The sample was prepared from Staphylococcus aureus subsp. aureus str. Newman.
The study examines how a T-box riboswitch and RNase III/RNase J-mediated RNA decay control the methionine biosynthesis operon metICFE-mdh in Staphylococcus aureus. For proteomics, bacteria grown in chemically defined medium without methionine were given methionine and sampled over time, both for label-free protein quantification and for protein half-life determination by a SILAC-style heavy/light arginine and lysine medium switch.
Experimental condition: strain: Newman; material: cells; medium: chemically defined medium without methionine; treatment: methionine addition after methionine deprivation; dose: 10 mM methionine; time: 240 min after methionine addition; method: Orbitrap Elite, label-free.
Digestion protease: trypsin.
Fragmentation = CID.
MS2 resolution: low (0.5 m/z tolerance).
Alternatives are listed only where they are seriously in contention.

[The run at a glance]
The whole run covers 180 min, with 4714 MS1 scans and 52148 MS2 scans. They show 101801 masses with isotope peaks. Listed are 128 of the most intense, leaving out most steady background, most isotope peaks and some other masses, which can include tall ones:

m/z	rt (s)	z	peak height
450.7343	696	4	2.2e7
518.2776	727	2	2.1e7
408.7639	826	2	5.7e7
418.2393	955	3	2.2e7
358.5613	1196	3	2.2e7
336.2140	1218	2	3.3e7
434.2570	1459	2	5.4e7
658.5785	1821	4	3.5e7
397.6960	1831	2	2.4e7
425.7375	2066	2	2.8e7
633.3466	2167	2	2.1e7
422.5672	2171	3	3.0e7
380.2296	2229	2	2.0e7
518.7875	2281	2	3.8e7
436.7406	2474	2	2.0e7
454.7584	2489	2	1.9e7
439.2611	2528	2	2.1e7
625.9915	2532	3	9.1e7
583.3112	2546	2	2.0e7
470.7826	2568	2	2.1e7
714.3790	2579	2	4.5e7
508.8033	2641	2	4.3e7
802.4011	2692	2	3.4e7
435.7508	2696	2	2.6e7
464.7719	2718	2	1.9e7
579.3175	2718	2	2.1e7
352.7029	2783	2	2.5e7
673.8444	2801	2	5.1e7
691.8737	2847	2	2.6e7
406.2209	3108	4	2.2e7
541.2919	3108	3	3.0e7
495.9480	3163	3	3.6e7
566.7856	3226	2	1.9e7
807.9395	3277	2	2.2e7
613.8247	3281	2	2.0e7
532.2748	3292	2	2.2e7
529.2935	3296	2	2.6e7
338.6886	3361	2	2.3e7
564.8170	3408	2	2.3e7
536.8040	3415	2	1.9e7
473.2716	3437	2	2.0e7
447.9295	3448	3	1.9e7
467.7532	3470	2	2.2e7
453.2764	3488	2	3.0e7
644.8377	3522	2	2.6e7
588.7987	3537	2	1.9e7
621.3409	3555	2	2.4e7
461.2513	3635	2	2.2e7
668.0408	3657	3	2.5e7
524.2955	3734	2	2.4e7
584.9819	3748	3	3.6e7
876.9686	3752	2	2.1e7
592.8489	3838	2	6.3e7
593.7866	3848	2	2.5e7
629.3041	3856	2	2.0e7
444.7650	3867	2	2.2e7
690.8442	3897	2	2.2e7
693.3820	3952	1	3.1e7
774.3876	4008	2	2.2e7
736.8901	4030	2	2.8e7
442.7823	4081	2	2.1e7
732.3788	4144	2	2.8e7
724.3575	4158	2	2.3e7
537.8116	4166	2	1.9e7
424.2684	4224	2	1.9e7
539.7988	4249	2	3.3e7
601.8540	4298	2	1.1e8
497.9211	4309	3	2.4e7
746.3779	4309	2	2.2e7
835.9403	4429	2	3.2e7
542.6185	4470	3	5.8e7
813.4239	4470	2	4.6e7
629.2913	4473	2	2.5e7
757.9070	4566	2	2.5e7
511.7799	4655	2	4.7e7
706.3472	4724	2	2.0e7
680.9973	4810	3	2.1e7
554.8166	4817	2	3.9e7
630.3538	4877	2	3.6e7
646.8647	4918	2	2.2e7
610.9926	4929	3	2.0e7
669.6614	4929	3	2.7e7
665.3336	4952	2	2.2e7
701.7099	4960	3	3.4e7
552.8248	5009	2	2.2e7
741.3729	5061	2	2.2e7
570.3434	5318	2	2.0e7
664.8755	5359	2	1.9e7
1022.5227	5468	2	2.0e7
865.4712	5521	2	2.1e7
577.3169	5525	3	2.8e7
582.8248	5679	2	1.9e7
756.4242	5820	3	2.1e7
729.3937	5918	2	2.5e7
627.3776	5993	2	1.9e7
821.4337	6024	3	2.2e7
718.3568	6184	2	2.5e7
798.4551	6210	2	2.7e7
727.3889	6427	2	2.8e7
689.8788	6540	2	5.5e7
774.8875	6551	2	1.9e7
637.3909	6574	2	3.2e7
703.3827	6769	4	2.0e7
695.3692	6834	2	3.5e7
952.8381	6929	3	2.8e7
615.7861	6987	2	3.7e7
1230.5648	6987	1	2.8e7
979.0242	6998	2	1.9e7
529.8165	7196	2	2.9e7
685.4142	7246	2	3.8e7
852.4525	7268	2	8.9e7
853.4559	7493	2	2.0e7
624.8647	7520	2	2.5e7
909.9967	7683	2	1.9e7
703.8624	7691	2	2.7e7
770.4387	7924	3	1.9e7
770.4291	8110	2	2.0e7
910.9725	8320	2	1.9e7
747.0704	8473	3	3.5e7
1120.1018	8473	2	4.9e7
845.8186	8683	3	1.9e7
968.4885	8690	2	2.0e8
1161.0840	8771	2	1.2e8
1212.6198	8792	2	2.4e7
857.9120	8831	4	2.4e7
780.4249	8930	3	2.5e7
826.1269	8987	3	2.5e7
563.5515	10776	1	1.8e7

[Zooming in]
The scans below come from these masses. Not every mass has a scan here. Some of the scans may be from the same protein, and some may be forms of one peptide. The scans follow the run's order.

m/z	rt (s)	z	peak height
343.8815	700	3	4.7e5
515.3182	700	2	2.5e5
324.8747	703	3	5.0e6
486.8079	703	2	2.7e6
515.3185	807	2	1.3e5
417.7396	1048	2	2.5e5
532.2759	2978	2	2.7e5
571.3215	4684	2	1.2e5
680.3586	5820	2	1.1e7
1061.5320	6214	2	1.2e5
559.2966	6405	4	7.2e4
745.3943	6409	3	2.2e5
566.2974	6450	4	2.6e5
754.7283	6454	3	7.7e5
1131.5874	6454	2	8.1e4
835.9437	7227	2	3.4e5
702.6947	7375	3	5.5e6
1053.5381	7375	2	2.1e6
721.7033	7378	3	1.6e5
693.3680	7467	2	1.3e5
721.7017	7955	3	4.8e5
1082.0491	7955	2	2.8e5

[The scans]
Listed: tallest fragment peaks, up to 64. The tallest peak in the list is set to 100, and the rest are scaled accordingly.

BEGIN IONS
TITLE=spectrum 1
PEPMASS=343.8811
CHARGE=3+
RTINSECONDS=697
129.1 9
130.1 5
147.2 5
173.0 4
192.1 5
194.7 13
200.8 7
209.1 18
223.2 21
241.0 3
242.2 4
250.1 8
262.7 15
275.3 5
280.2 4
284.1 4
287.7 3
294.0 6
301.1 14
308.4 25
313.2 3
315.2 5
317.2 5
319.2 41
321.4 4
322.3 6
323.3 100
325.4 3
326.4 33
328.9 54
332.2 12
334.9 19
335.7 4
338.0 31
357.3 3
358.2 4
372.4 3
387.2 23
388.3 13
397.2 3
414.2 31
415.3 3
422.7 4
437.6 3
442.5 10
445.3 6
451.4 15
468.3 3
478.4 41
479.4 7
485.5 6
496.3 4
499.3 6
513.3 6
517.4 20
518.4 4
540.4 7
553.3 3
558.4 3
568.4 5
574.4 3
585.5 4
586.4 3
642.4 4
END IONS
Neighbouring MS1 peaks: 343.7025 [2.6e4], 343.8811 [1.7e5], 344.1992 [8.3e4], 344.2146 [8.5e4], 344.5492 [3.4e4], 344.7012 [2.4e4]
Candidates, best first:
1. (+57.02)-KEVVELKK (low, 40%)
2. KE(+57.02)VVELKK (very low, 25%)
3. K(+57.02)EVVELKK (very low, 10%)
Same sequence; the site is what is uncertain.
Ion assignments, assuming the first: 129.1 = y1-H2O, 147.2 = y1, 194.7 = y3++, 250.1 = y4-H2O++, 275.3 = y2, 315.2 = b2, 338.0 = precursor-H2O+++, 414.2 = b3, 415.3 = b3 M+1, 442.5 = b7++, 513.3 = b4, 517.4 = y4, 518.4 = y4 M+1, 642.4 = b5

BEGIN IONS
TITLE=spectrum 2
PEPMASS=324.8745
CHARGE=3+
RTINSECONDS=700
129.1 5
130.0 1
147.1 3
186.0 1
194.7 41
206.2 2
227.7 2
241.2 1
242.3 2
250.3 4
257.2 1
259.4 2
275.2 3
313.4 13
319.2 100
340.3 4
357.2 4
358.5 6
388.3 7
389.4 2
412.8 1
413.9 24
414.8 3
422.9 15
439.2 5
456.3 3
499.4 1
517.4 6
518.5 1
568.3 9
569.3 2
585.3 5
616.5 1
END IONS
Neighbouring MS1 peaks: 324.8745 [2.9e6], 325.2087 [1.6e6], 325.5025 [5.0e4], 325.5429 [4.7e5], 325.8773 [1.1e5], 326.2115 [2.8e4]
Candidates, best first:
1. KEVVELKK (high, 99%)
Ion assignments: 147.1 = y1, 194.7 = y3++, 250.3 = y4-H2O++, 259.4 = y4++, 275.2 = y2, 319.2 = precursor-H2O+++, 340.3 = b3-NH3, 357.2 = b3, 358.5 = y6++, 388.3 = y3, 389.4 = y3 M+1, 413.9 = b7++ or y7-H2O++, 422.9 = y7++, 439.2 = b4-NH3, 456.3 = b4, 517.4 = y4, 518.5 = y4 M+1, 568.3 = b5-NH3, 569.3 = b5-NH3 M+1, 585.3 = b5

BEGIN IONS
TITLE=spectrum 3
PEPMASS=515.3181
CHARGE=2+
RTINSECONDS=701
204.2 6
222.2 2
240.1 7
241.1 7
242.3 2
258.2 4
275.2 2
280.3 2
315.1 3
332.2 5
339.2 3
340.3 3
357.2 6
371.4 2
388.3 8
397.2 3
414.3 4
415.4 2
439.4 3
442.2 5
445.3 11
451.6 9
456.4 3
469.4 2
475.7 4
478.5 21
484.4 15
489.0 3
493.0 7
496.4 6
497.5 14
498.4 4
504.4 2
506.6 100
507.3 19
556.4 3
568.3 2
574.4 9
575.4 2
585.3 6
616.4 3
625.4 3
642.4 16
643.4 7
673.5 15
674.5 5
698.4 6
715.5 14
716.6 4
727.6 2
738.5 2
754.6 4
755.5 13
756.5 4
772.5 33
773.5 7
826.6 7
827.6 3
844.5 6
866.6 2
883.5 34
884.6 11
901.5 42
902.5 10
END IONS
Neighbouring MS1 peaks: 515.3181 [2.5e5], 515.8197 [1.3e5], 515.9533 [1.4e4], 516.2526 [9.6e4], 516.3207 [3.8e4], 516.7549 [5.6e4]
Candidates, best first: unknown

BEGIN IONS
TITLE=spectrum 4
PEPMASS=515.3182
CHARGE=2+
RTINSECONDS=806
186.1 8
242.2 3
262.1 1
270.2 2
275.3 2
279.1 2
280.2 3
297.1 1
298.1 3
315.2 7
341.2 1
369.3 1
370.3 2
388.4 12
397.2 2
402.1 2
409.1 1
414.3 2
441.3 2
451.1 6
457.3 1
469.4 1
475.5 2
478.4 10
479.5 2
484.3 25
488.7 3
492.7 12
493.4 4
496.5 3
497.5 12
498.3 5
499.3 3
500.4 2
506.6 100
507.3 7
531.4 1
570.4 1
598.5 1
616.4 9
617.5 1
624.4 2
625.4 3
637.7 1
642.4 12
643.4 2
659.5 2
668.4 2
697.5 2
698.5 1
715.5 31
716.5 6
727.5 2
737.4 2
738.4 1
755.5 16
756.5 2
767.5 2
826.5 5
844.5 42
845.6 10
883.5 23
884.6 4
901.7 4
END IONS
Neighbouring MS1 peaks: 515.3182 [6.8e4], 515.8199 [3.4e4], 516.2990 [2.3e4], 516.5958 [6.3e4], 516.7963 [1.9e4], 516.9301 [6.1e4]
Compared with scan 2, this peptide measures about 57.02 Da heavier. Recurring here: that scan's y3. Moved by the same mass: that scan's b3 to 414.3, b5 to 642.4.
Candidates, best first:
1. (+57.02)-KEVVELKK (medium, 65%)
2. K(+57.02)EVVELKK (very low, 10%)
Same sequence; the site is what is uncertain.
Ion assignments, assuming the first: 186.1 = b1, 298.1 = b2-NH3, 315.2 = b2, 388.4 = y3, 414.3 = b3, 506.6 = precursor-H2O++, 616.4 = y5, 617.5 = y5 M+1, 625.4 = b5-NH3, 642.4 = b5, 643.4 = b5 M+1, 715.5 = y6, 716.5 = y6 M+1, 755.5 = b6, 756.5 = b6 M+1, 826.5 = y7-H2O, 844.5 = y7, 845.6 = y7 M+1, 883.5 = b7, 884.6 = b7 M+1

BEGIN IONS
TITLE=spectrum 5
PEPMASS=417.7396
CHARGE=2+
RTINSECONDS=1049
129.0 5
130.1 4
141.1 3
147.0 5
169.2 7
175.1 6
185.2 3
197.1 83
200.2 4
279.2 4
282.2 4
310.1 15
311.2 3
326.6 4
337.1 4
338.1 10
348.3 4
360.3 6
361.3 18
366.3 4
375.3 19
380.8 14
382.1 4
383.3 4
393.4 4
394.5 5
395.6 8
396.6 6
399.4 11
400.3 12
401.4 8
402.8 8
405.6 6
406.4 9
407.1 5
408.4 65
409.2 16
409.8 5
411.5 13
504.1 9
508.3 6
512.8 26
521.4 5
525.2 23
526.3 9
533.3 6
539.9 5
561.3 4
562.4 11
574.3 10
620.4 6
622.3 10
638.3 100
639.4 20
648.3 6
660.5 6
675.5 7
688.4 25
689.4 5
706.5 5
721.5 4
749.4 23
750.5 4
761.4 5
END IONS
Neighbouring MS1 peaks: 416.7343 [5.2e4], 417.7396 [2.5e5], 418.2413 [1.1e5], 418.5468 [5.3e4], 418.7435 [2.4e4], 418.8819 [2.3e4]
Candidates, best first:
1. (+26.02)-GILTNYK (low, 45%)
2. (+26.02)-GLLTNYK (low, 45%)
I/L variants: identical fragment masses.
Ion assignments, assuming the first: 129.0 = y1-H2O, 147.0 = y1, 169.2 = a2, 197.1 = b2, 282.2 = a3, 310.1 = y2 or b3, 407.1 = y3-NH3, 408.4 = precursor-H2O++, 525.2 = y4 or b5, 638.3 = y5, 639.4 = y5 M+1, 688.4 = b6, 689.4 = b6 M+1

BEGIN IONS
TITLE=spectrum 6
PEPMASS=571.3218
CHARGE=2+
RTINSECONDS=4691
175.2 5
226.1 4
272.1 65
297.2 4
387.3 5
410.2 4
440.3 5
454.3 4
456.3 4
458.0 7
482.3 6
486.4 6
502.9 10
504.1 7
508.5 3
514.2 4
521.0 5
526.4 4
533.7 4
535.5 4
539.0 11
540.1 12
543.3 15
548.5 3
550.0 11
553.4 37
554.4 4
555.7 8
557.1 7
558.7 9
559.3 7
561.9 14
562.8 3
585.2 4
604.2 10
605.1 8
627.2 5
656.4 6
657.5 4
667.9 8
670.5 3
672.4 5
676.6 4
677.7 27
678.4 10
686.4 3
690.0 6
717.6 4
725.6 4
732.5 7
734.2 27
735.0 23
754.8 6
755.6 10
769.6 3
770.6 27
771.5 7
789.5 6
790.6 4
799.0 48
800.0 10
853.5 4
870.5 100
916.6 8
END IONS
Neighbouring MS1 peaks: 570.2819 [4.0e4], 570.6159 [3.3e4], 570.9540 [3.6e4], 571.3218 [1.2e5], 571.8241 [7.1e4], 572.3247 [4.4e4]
Candidates, best first:
1. PQALFVVDPR (high, 99%)
Ion assignments: 175.2 = y1, 226.1 = b2, 272.1 = y2, 297.2 = b3, 387.3 = y3, 410.2 = b4, 486.4 = y4, 656.4 = b6, 732.5 = y6, 755.6 = b7, 853.5 = b8-NH3, 870.5 = b8, 916.6 = y8

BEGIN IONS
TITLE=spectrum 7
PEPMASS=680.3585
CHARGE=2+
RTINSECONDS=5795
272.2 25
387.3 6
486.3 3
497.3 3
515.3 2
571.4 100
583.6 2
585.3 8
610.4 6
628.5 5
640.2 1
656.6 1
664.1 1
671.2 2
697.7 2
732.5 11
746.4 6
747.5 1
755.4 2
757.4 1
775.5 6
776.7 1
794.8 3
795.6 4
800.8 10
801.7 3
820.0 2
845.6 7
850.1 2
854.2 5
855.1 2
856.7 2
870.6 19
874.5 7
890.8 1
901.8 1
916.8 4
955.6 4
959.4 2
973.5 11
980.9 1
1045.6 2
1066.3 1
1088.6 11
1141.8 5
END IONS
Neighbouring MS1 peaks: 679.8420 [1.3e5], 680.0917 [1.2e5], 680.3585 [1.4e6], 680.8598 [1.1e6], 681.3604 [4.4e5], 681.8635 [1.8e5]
Compared with scan 6, the neutral mass is about 218.07 Da heavier. Recurring here: scan 6's y2, y3, y4 and y6. Shifted by that mass: scan 6's b4 to 628.5 (b6 here), b6 to 874.5 (b8 here), b7 to 973.5 (b9 here), b8 to 1088.6 (b10 here).
Candidates, best first:
1. SMPQALFVVDPR (high, 99%)
Ion assignments: 272.2 = y2, 387.3 = y3, 486.3 = y4, 497.3 = b5-H2O, 571.4 = y10++, 585.3 = y5, 610.4 = b6-H2O, 628.5 = b6, 732.5 = y6, 775.5 = b7, 845.6 = y7, 856.7 = b8-H2O, 874.5 = b8, 955.6 = b9-H2O, 973.5 = b9, 1088.6 = b10, 1141.8 = y10

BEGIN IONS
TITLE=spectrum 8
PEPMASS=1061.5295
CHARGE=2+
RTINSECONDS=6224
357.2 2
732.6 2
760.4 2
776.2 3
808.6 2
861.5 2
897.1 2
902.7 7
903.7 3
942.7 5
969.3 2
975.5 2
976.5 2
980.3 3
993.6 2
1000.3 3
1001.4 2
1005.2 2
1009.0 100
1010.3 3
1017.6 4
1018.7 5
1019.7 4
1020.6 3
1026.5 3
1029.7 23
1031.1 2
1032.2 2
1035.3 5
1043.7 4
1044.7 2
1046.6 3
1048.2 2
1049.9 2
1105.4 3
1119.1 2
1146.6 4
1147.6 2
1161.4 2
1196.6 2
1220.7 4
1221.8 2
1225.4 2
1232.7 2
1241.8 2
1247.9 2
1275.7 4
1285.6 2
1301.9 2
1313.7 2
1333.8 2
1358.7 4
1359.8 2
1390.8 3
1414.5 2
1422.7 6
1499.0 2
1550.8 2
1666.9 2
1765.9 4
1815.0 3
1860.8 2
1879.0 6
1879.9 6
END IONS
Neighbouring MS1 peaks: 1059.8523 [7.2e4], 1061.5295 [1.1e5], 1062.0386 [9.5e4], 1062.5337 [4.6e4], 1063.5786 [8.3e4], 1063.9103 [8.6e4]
Candidates, best first:
1. ISEIEKM(+15.99)EEDGLFEVLPK (fairly high, 90%)
Ion assignments: 732.6 = y6, 776.2 = y13++, 897.1 = y15++, 902.7 = y8, 903.7 = y8 M+1, 1017.6 = y9, 1105.4 = b9, 1146.6 = y10, 1147.6 = y10 M+1, 1220.7 = b10, 1221.8 = b10 M+1, 1275.7 = y11, 1390.8 = b12, 1422.7 = y12, 1666.9 = b14, 1765.9 = b15, 1879.0 = b16, 1879.9 = b16 M+1

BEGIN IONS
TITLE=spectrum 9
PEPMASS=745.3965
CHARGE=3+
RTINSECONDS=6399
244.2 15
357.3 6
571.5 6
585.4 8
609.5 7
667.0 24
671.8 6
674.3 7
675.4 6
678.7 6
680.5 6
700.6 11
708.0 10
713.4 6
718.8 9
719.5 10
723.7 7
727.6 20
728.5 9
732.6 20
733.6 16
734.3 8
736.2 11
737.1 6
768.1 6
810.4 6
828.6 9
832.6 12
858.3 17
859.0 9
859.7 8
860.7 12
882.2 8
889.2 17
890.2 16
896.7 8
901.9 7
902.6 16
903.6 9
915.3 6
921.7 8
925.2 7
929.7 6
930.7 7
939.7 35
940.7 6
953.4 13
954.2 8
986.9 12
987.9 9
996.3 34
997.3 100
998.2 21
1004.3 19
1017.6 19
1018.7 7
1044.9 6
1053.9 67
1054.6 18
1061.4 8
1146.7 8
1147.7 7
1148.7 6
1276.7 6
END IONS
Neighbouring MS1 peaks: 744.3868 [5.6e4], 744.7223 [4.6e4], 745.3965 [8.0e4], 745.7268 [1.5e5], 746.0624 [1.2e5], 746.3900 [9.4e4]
Candidates, best first:
1. ISEIEKMEEDGLFEVLPKK (fairly high, 90%)
Ion assignments: 357.3 = y6++, 700.6 = b6, 708.0 = y18+++, 713.4 = y6, 768.1 = y13++, 860.7 = y7, 896.7 = y15++, 953.4 = y16++, 1017.6 = y17++

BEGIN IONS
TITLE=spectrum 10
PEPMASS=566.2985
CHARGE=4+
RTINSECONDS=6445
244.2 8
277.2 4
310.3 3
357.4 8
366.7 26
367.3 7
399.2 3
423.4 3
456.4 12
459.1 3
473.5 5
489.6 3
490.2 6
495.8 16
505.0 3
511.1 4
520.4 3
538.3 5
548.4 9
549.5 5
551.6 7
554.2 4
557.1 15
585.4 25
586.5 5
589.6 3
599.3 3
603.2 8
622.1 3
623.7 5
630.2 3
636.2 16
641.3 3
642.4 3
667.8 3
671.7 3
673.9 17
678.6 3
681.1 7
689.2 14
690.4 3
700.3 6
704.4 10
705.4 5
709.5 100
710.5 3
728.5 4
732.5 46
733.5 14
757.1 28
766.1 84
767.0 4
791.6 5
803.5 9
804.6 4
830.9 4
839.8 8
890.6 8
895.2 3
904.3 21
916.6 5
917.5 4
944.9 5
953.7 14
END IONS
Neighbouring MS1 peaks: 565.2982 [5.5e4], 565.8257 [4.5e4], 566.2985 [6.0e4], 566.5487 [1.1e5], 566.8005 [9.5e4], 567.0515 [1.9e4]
Candidates, best first:
1. RISEIEKMEEDGLFEVLPK (high, 99%)
Ion assignments: 244.2 = y2, 357.4 = y3 or b3, 366.7 = y6++, 456.4 = y4, 585.4 = y5, 586.5 = y5 M+1, 599.3 = b5, 603.2 = b15+++, 636.2 = y16+++ or b16+++, 673.9 = b17+++, 681.1 = b11++, 709.5 = b12++, 728.5 = b6, 732.5 = y6, 733.5 = y6 M+1, 757.1 = b13-H2O++, 766.1 = b13++, 904.3 = b15++, 953.7 = y16++ or b16++

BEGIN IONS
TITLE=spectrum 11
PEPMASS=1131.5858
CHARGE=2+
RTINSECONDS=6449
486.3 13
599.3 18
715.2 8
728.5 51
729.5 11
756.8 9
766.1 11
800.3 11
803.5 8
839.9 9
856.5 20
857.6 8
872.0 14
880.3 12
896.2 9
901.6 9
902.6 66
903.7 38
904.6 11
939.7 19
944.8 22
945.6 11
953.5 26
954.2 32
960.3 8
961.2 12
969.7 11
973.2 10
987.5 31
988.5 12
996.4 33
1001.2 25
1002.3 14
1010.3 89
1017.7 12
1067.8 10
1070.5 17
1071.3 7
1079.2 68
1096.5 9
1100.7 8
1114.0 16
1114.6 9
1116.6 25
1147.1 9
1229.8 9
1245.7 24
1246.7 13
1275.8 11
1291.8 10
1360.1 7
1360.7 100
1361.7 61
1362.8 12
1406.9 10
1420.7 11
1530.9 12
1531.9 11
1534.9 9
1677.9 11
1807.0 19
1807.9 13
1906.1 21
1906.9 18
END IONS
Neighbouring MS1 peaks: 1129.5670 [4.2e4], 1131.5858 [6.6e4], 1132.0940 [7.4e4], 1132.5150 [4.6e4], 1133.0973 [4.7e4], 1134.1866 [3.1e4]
The same neutral mass as scan 10, at another charge and at about the same time. Recurring here: that scan's b5, b6 and b13++.
Candidates, best first:
1. RISEIEKMEEDGLFEVLPK (high, 99%)
Ion assignments: 486.3 = b4, 599.3 = b5, 728.5 = b6, 729.5 = b6 M+1, 766.1 = b13++, 856.5 = b7, 857.6 = b7 M+1, 902.6 = y8, 903.7 = y8 M+1, 953.5 = y16++ or b16++, 969.7 = b8-H2O, 987.5 = b8, 988.5 = b8 M+1, 1010.3 = b17++, 1017.7 = y9, 1116.6 = b9, 1245.7 = b10, 1246.7 = b10 M+1, 1275.8 = y11, 1360.7 = b11, 1361.7 = b11 M+1, 1406.9 = y12, 1530.9 = b13, 1531.9 = b13 M+1, 1534.9 = y13, 1677.9 = b14, 1807.0 = b15, 1807.9 = b15 M+1, 1906.1 = y16, 1906.9 = y16 M+1

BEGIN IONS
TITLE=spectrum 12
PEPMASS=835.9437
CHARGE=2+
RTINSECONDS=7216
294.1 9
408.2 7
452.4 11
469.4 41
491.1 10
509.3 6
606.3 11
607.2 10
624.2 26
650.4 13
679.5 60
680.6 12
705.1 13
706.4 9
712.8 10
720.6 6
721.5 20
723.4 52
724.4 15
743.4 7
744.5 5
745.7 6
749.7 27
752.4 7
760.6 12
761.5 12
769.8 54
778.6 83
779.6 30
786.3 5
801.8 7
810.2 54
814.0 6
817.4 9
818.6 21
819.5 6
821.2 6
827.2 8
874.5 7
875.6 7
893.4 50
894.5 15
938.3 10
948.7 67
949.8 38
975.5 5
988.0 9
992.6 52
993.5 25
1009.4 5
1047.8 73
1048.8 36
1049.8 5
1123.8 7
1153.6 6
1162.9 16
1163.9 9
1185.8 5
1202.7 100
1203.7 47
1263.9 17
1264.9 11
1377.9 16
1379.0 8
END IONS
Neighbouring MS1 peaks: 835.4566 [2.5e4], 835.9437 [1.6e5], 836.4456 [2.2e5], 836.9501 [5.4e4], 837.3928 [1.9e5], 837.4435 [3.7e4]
Candidates, best first:
1. KLNIPIVGIVDTNC(+57.02)D (high, 99%)
Ion assignments: 294.1 = y2, 408.2 = y3, 452.4 = b4-NH3, 469.4 = b4, 509.3 = y4, 606.3 = y5-H2O, 624.2 = y5, 679.5 = b6, 680.6 = b6 M+1, 723.4 = y6, 724.4 = y6 M+1, 760.6 = b7-H2O or b14-H2O++, 778.6 = b7, 779.6 = b7 M+1, 818.6 = b8-NH3, 819.5 = b8-NH3 M+1, 827.2 = precursor-H2O++, 893.4 = y8, 894.5 = y8 M+1, 948.7 = b9, 949.8 = b9 M+1, 975.5 = y9-NH3, 992.6 = y9, 993.5 = y9 M+1, 1047.8 = b10, 1048.8 = b10 M+1, 1162.9 = b11, 1163.9 = b11 M+1, 1202.7 = y11, 1203.7 = y11 M+1, 1263.9 = b12, 1264.9 = b12 M+1, 1377.9 = b13, 1379.0 = b13 M+1

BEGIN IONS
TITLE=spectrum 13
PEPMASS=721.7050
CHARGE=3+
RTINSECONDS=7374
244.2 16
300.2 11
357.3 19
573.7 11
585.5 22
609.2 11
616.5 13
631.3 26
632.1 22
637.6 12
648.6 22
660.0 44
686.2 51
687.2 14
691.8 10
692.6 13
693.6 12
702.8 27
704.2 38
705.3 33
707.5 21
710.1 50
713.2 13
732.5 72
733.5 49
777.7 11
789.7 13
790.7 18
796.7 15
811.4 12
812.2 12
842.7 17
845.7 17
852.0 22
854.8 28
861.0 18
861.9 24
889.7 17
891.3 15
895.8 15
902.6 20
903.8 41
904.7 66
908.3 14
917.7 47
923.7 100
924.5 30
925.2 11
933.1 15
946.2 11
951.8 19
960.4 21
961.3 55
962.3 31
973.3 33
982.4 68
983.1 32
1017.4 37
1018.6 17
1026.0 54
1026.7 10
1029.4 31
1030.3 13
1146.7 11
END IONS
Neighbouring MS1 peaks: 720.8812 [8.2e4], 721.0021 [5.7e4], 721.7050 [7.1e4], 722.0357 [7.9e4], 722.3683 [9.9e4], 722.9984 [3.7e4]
Candidates, best first:
1. ISEIEK(+57.02)MEEDGLFEVLPK (very low, 25%)
2. ISEIEKM(+57.02)EEDGLFEVLPK (very low, 20%)
3. ISEIEKMEE(+57.02)DGLFEVLPK (very low, 10%)
4. ISEIEKME(+57.02)EDGLFEVLPK (very low, 10%)
Same sequence; the site is what is uncertain.
Ion assignments, assuming the first: 244.2 = y2, 357.3 = y3, 573.7 = y10++ or b9++, 585.5 = y5, 631.3 = b10++, 660.0 = b11++, 704.2 = y12++, 707.5 = b12-H2O++, 732.5 = y6, 789.7 = b13++, 796.7 = y13++, 854.8 = b14++, 861.0 = y14++, 902.6 = y8, 903.8 = b15++, 917.7 = y15++, 960.4 = b16++, 982.4 = y16++, 1017.4 = b8 or y9, 1026.0 = y17++, 1146.7 = y10 or b9

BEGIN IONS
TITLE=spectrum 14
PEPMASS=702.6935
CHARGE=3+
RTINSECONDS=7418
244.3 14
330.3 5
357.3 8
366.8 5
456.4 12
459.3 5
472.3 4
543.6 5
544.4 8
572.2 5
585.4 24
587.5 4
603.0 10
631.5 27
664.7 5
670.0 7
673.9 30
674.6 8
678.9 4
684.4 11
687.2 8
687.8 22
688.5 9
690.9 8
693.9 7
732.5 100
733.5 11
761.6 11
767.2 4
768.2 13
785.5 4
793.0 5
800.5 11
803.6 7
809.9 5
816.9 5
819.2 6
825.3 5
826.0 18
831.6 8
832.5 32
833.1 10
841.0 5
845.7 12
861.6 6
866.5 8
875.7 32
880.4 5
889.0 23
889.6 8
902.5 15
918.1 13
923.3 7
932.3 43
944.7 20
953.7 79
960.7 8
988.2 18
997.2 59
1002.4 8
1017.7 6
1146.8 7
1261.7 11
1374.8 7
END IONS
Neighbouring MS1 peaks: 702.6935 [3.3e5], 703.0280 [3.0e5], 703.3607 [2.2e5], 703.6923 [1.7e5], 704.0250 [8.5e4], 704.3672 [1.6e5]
Compared with scan 8, this peptide measures about 15.99 Da lighter. The peaks in common include scan 8's y6, y8, y9 and y10. Moved by the same mass, divided by the ion's charge: that scan's b12 to 1374.8, y13++ to 768.2, y15++ to 889.0.
Candidates, best first:
1. ISEIEKMEEDGLFEVLPK (high, 99%)
Ion assignments: 244.3 = y2, 330.3 = b3, 357.3 = y3, 366.8 = y6++, 456.4 = y4, 544.4 = a5, 572.2 = b5, 585.4 = y5, 603.0 = b10++, 631.5 = b11++, 678.9 = b12-H2O++, 687.8 = b12++, 732.5 = y6, 733.5 = y6 M+1, 761.6 = b13++, 768.2 = y13++, 826.0 = b14++, 831.6 = b7, 832.5 = y14++, 845.7 = y7, 866.5 = b15-H2O++, 875.7 = b15++, 889.0 = y15++, 902.5 = y8, 932.3 = b16++, 944.7 = y16-H2O++, 953.7 = y16++, 988.2 = y17-H2O++, 997.2 = y17++, 1017.7 = y9, 1146.8 = y10, 1261.7 = b11, 1374.8 = b12

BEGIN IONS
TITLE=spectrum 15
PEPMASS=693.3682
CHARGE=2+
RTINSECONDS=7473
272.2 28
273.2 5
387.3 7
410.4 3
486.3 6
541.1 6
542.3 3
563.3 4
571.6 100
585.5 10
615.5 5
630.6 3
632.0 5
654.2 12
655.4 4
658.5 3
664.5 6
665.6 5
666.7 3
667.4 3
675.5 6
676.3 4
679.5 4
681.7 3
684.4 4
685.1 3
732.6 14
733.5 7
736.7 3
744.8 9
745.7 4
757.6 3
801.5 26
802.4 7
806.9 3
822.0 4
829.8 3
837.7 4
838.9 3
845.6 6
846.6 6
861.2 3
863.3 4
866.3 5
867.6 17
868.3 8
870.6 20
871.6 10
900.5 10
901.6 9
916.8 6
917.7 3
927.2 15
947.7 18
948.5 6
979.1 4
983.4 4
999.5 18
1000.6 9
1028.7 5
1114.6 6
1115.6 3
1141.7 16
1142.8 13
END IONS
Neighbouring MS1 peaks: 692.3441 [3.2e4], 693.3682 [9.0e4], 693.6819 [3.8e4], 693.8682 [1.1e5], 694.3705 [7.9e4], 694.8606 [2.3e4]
Relative to scan 7, the neutral mass is about 26.02 Da heavier. Recurring here: that scan's y2, y3, y4, y5, y6, y7, y10 and y10++. Shifted by that mass: that scan's b6 to 654.2, b7 to 801.5, b8 to 900.5, b9 to 999.5, b10 to 1114.6.
Candidates, best first:
1. (+26.02)-SMPQALFVVDPR (fairly high, 90%)
Ion assignments: 272.2 = y2, 387.3 = y3, 486.3 = y4, 571.6 = y10++, 585.5 = y5, 654.2 = b6, 655.4 = b6 M+1, 732.6 = y6, 733.5 = y6 M+1, 801.5 = b7, 802.4 = b7 M+1, 845.6 = y7, 900.5 = b8, 999.5 = b9, 1000.6 = b9 M+1, 1114.6 = b10, 1115.6 = b10 M+1, 1141.7 = y10, 1142.8 = y10 M+1

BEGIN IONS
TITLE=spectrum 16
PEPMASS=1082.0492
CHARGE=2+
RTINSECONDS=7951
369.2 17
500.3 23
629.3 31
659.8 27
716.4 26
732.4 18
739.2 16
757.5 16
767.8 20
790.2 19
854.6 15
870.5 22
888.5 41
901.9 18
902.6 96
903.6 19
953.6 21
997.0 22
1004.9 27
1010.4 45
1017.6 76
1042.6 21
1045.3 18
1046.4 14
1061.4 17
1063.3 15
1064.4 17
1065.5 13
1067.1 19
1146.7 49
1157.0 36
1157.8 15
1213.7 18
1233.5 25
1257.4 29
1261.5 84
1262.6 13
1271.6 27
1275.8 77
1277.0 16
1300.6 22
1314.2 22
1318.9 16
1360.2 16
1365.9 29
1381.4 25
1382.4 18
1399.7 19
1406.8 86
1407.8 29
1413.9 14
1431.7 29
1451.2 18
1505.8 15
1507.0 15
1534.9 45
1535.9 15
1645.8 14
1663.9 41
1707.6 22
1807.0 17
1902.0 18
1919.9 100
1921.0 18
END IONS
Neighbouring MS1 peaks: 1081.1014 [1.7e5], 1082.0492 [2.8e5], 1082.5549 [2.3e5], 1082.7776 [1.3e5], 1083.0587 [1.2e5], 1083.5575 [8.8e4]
Compared with scan 14, the neutral mass is about 57.03 Da heavier. Shared peaks include scan 14's y6, y8, y10, y16++ and y17++. Shifted by that mass, divided by the ion's charge: scan 14's b5 to 629.3, b7 to 888.5, b11++ to 659.8, b12 to 1431.7, b12++ to 716.4.
Candidates, best first:
1. (+57.02)-ISEIEKMEEDGLFEVLPK (fairly high, 85%)
Ion assignments: 369.2 = b3-H2O, 500.3 = b4, 629.3 = b5, 659.8 = b11++, 716.4 = b12++, 732.4 = y6, 757.5 = b6, 854.6 = b14++, 870.5 = b7-H2O, 888.5 = b7, 902.6 = y8, 903.6 = y8 M+1, 953.6 = y16++, 997.0 = y17++, 1017.6 = b8 or y9, 1146.7 = y10, 1261.5 = b10, 1262.6 = b10 M+1, 1275.8 = y11, 1300.6 = b11-H2O, 1406.8 = y12, 1407.8 = y12 M+1, 1431.7 = b12, 1534.9 = y13, 1535.9 = y13 M+1, 1663.9 = y14, 1807.0 = b15, 1902.0 = b16-H2O, 1919.9 = b16, 1921.0 = b16 M+1

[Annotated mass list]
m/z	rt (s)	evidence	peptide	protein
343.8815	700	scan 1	(+57.02)-KEVVELKK (only a guess)	rpsB, if the peptide is right
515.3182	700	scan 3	unlabelled	-
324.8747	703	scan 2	KEVVELKK	rpsB
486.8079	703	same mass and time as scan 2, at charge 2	KEVVELKK	rpsB
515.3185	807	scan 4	(+57.02)-KEVVELKK (uncertain)	rpsB, if the peptide is right
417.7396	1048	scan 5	(+26.02)-GILTNYK (I or L uncertain)	rpsB
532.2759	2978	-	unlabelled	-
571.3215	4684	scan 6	PQALFVVDPR	rpsB
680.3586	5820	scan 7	SMPQALFVVDPR	rpsB
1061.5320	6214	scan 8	ISEIEKM(+15.99)EEDGLFEVLPK	rpsB
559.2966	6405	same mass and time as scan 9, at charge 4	ISEIEKMEEDGLFEVLPKK	rpsB
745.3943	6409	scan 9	ISEIEKMEEDGLFEVLPKK	rpsB
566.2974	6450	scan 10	RISEIEKMEEDGLFEVLPK	rpsB
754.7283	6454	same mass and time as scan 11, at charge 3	RISEIEKMEEDGLFEVLPK	rpsB
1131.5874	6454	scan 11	RISEIEKMEEDGLFEVLPK	rpsB
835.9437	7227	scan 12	KLNIPIVGIVDTNC(+57.02)D	rpsB
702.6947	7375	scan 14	ISEIEKMEEDGLFEVLPK	rpsB
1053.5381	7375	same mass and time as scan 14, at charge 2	ISEIEKMEEDGLFEVLPK	rpsB
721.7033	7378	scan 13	ISEIEK(+57.02)MEEDGLFEVLPK (only a guess)	rpsB, if the peptide is right
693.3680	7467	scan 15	(+26.02)-SMPQALFVVDPR	rpsB
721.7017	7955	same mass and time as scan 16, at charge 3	(+57.02)-ISEIEKMEEDGLFEVLPK	rpsB
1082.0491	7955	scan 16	(+57.02)-ISEIEKMEEDGLFEVLPK	rpsB

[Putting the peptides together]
- Scans 2, 5, 6, 7, 8, 9, 10, 11, 12, 14, 15 and 16: 8 peptides of Small ribosomal subunit protein uS2 (rpsB, A6QGF6). These scans cover residues 99-105, 113-139, 156-167 and 178-192 of its 255 residues. Scans 1, 4 and 13 may belong here too.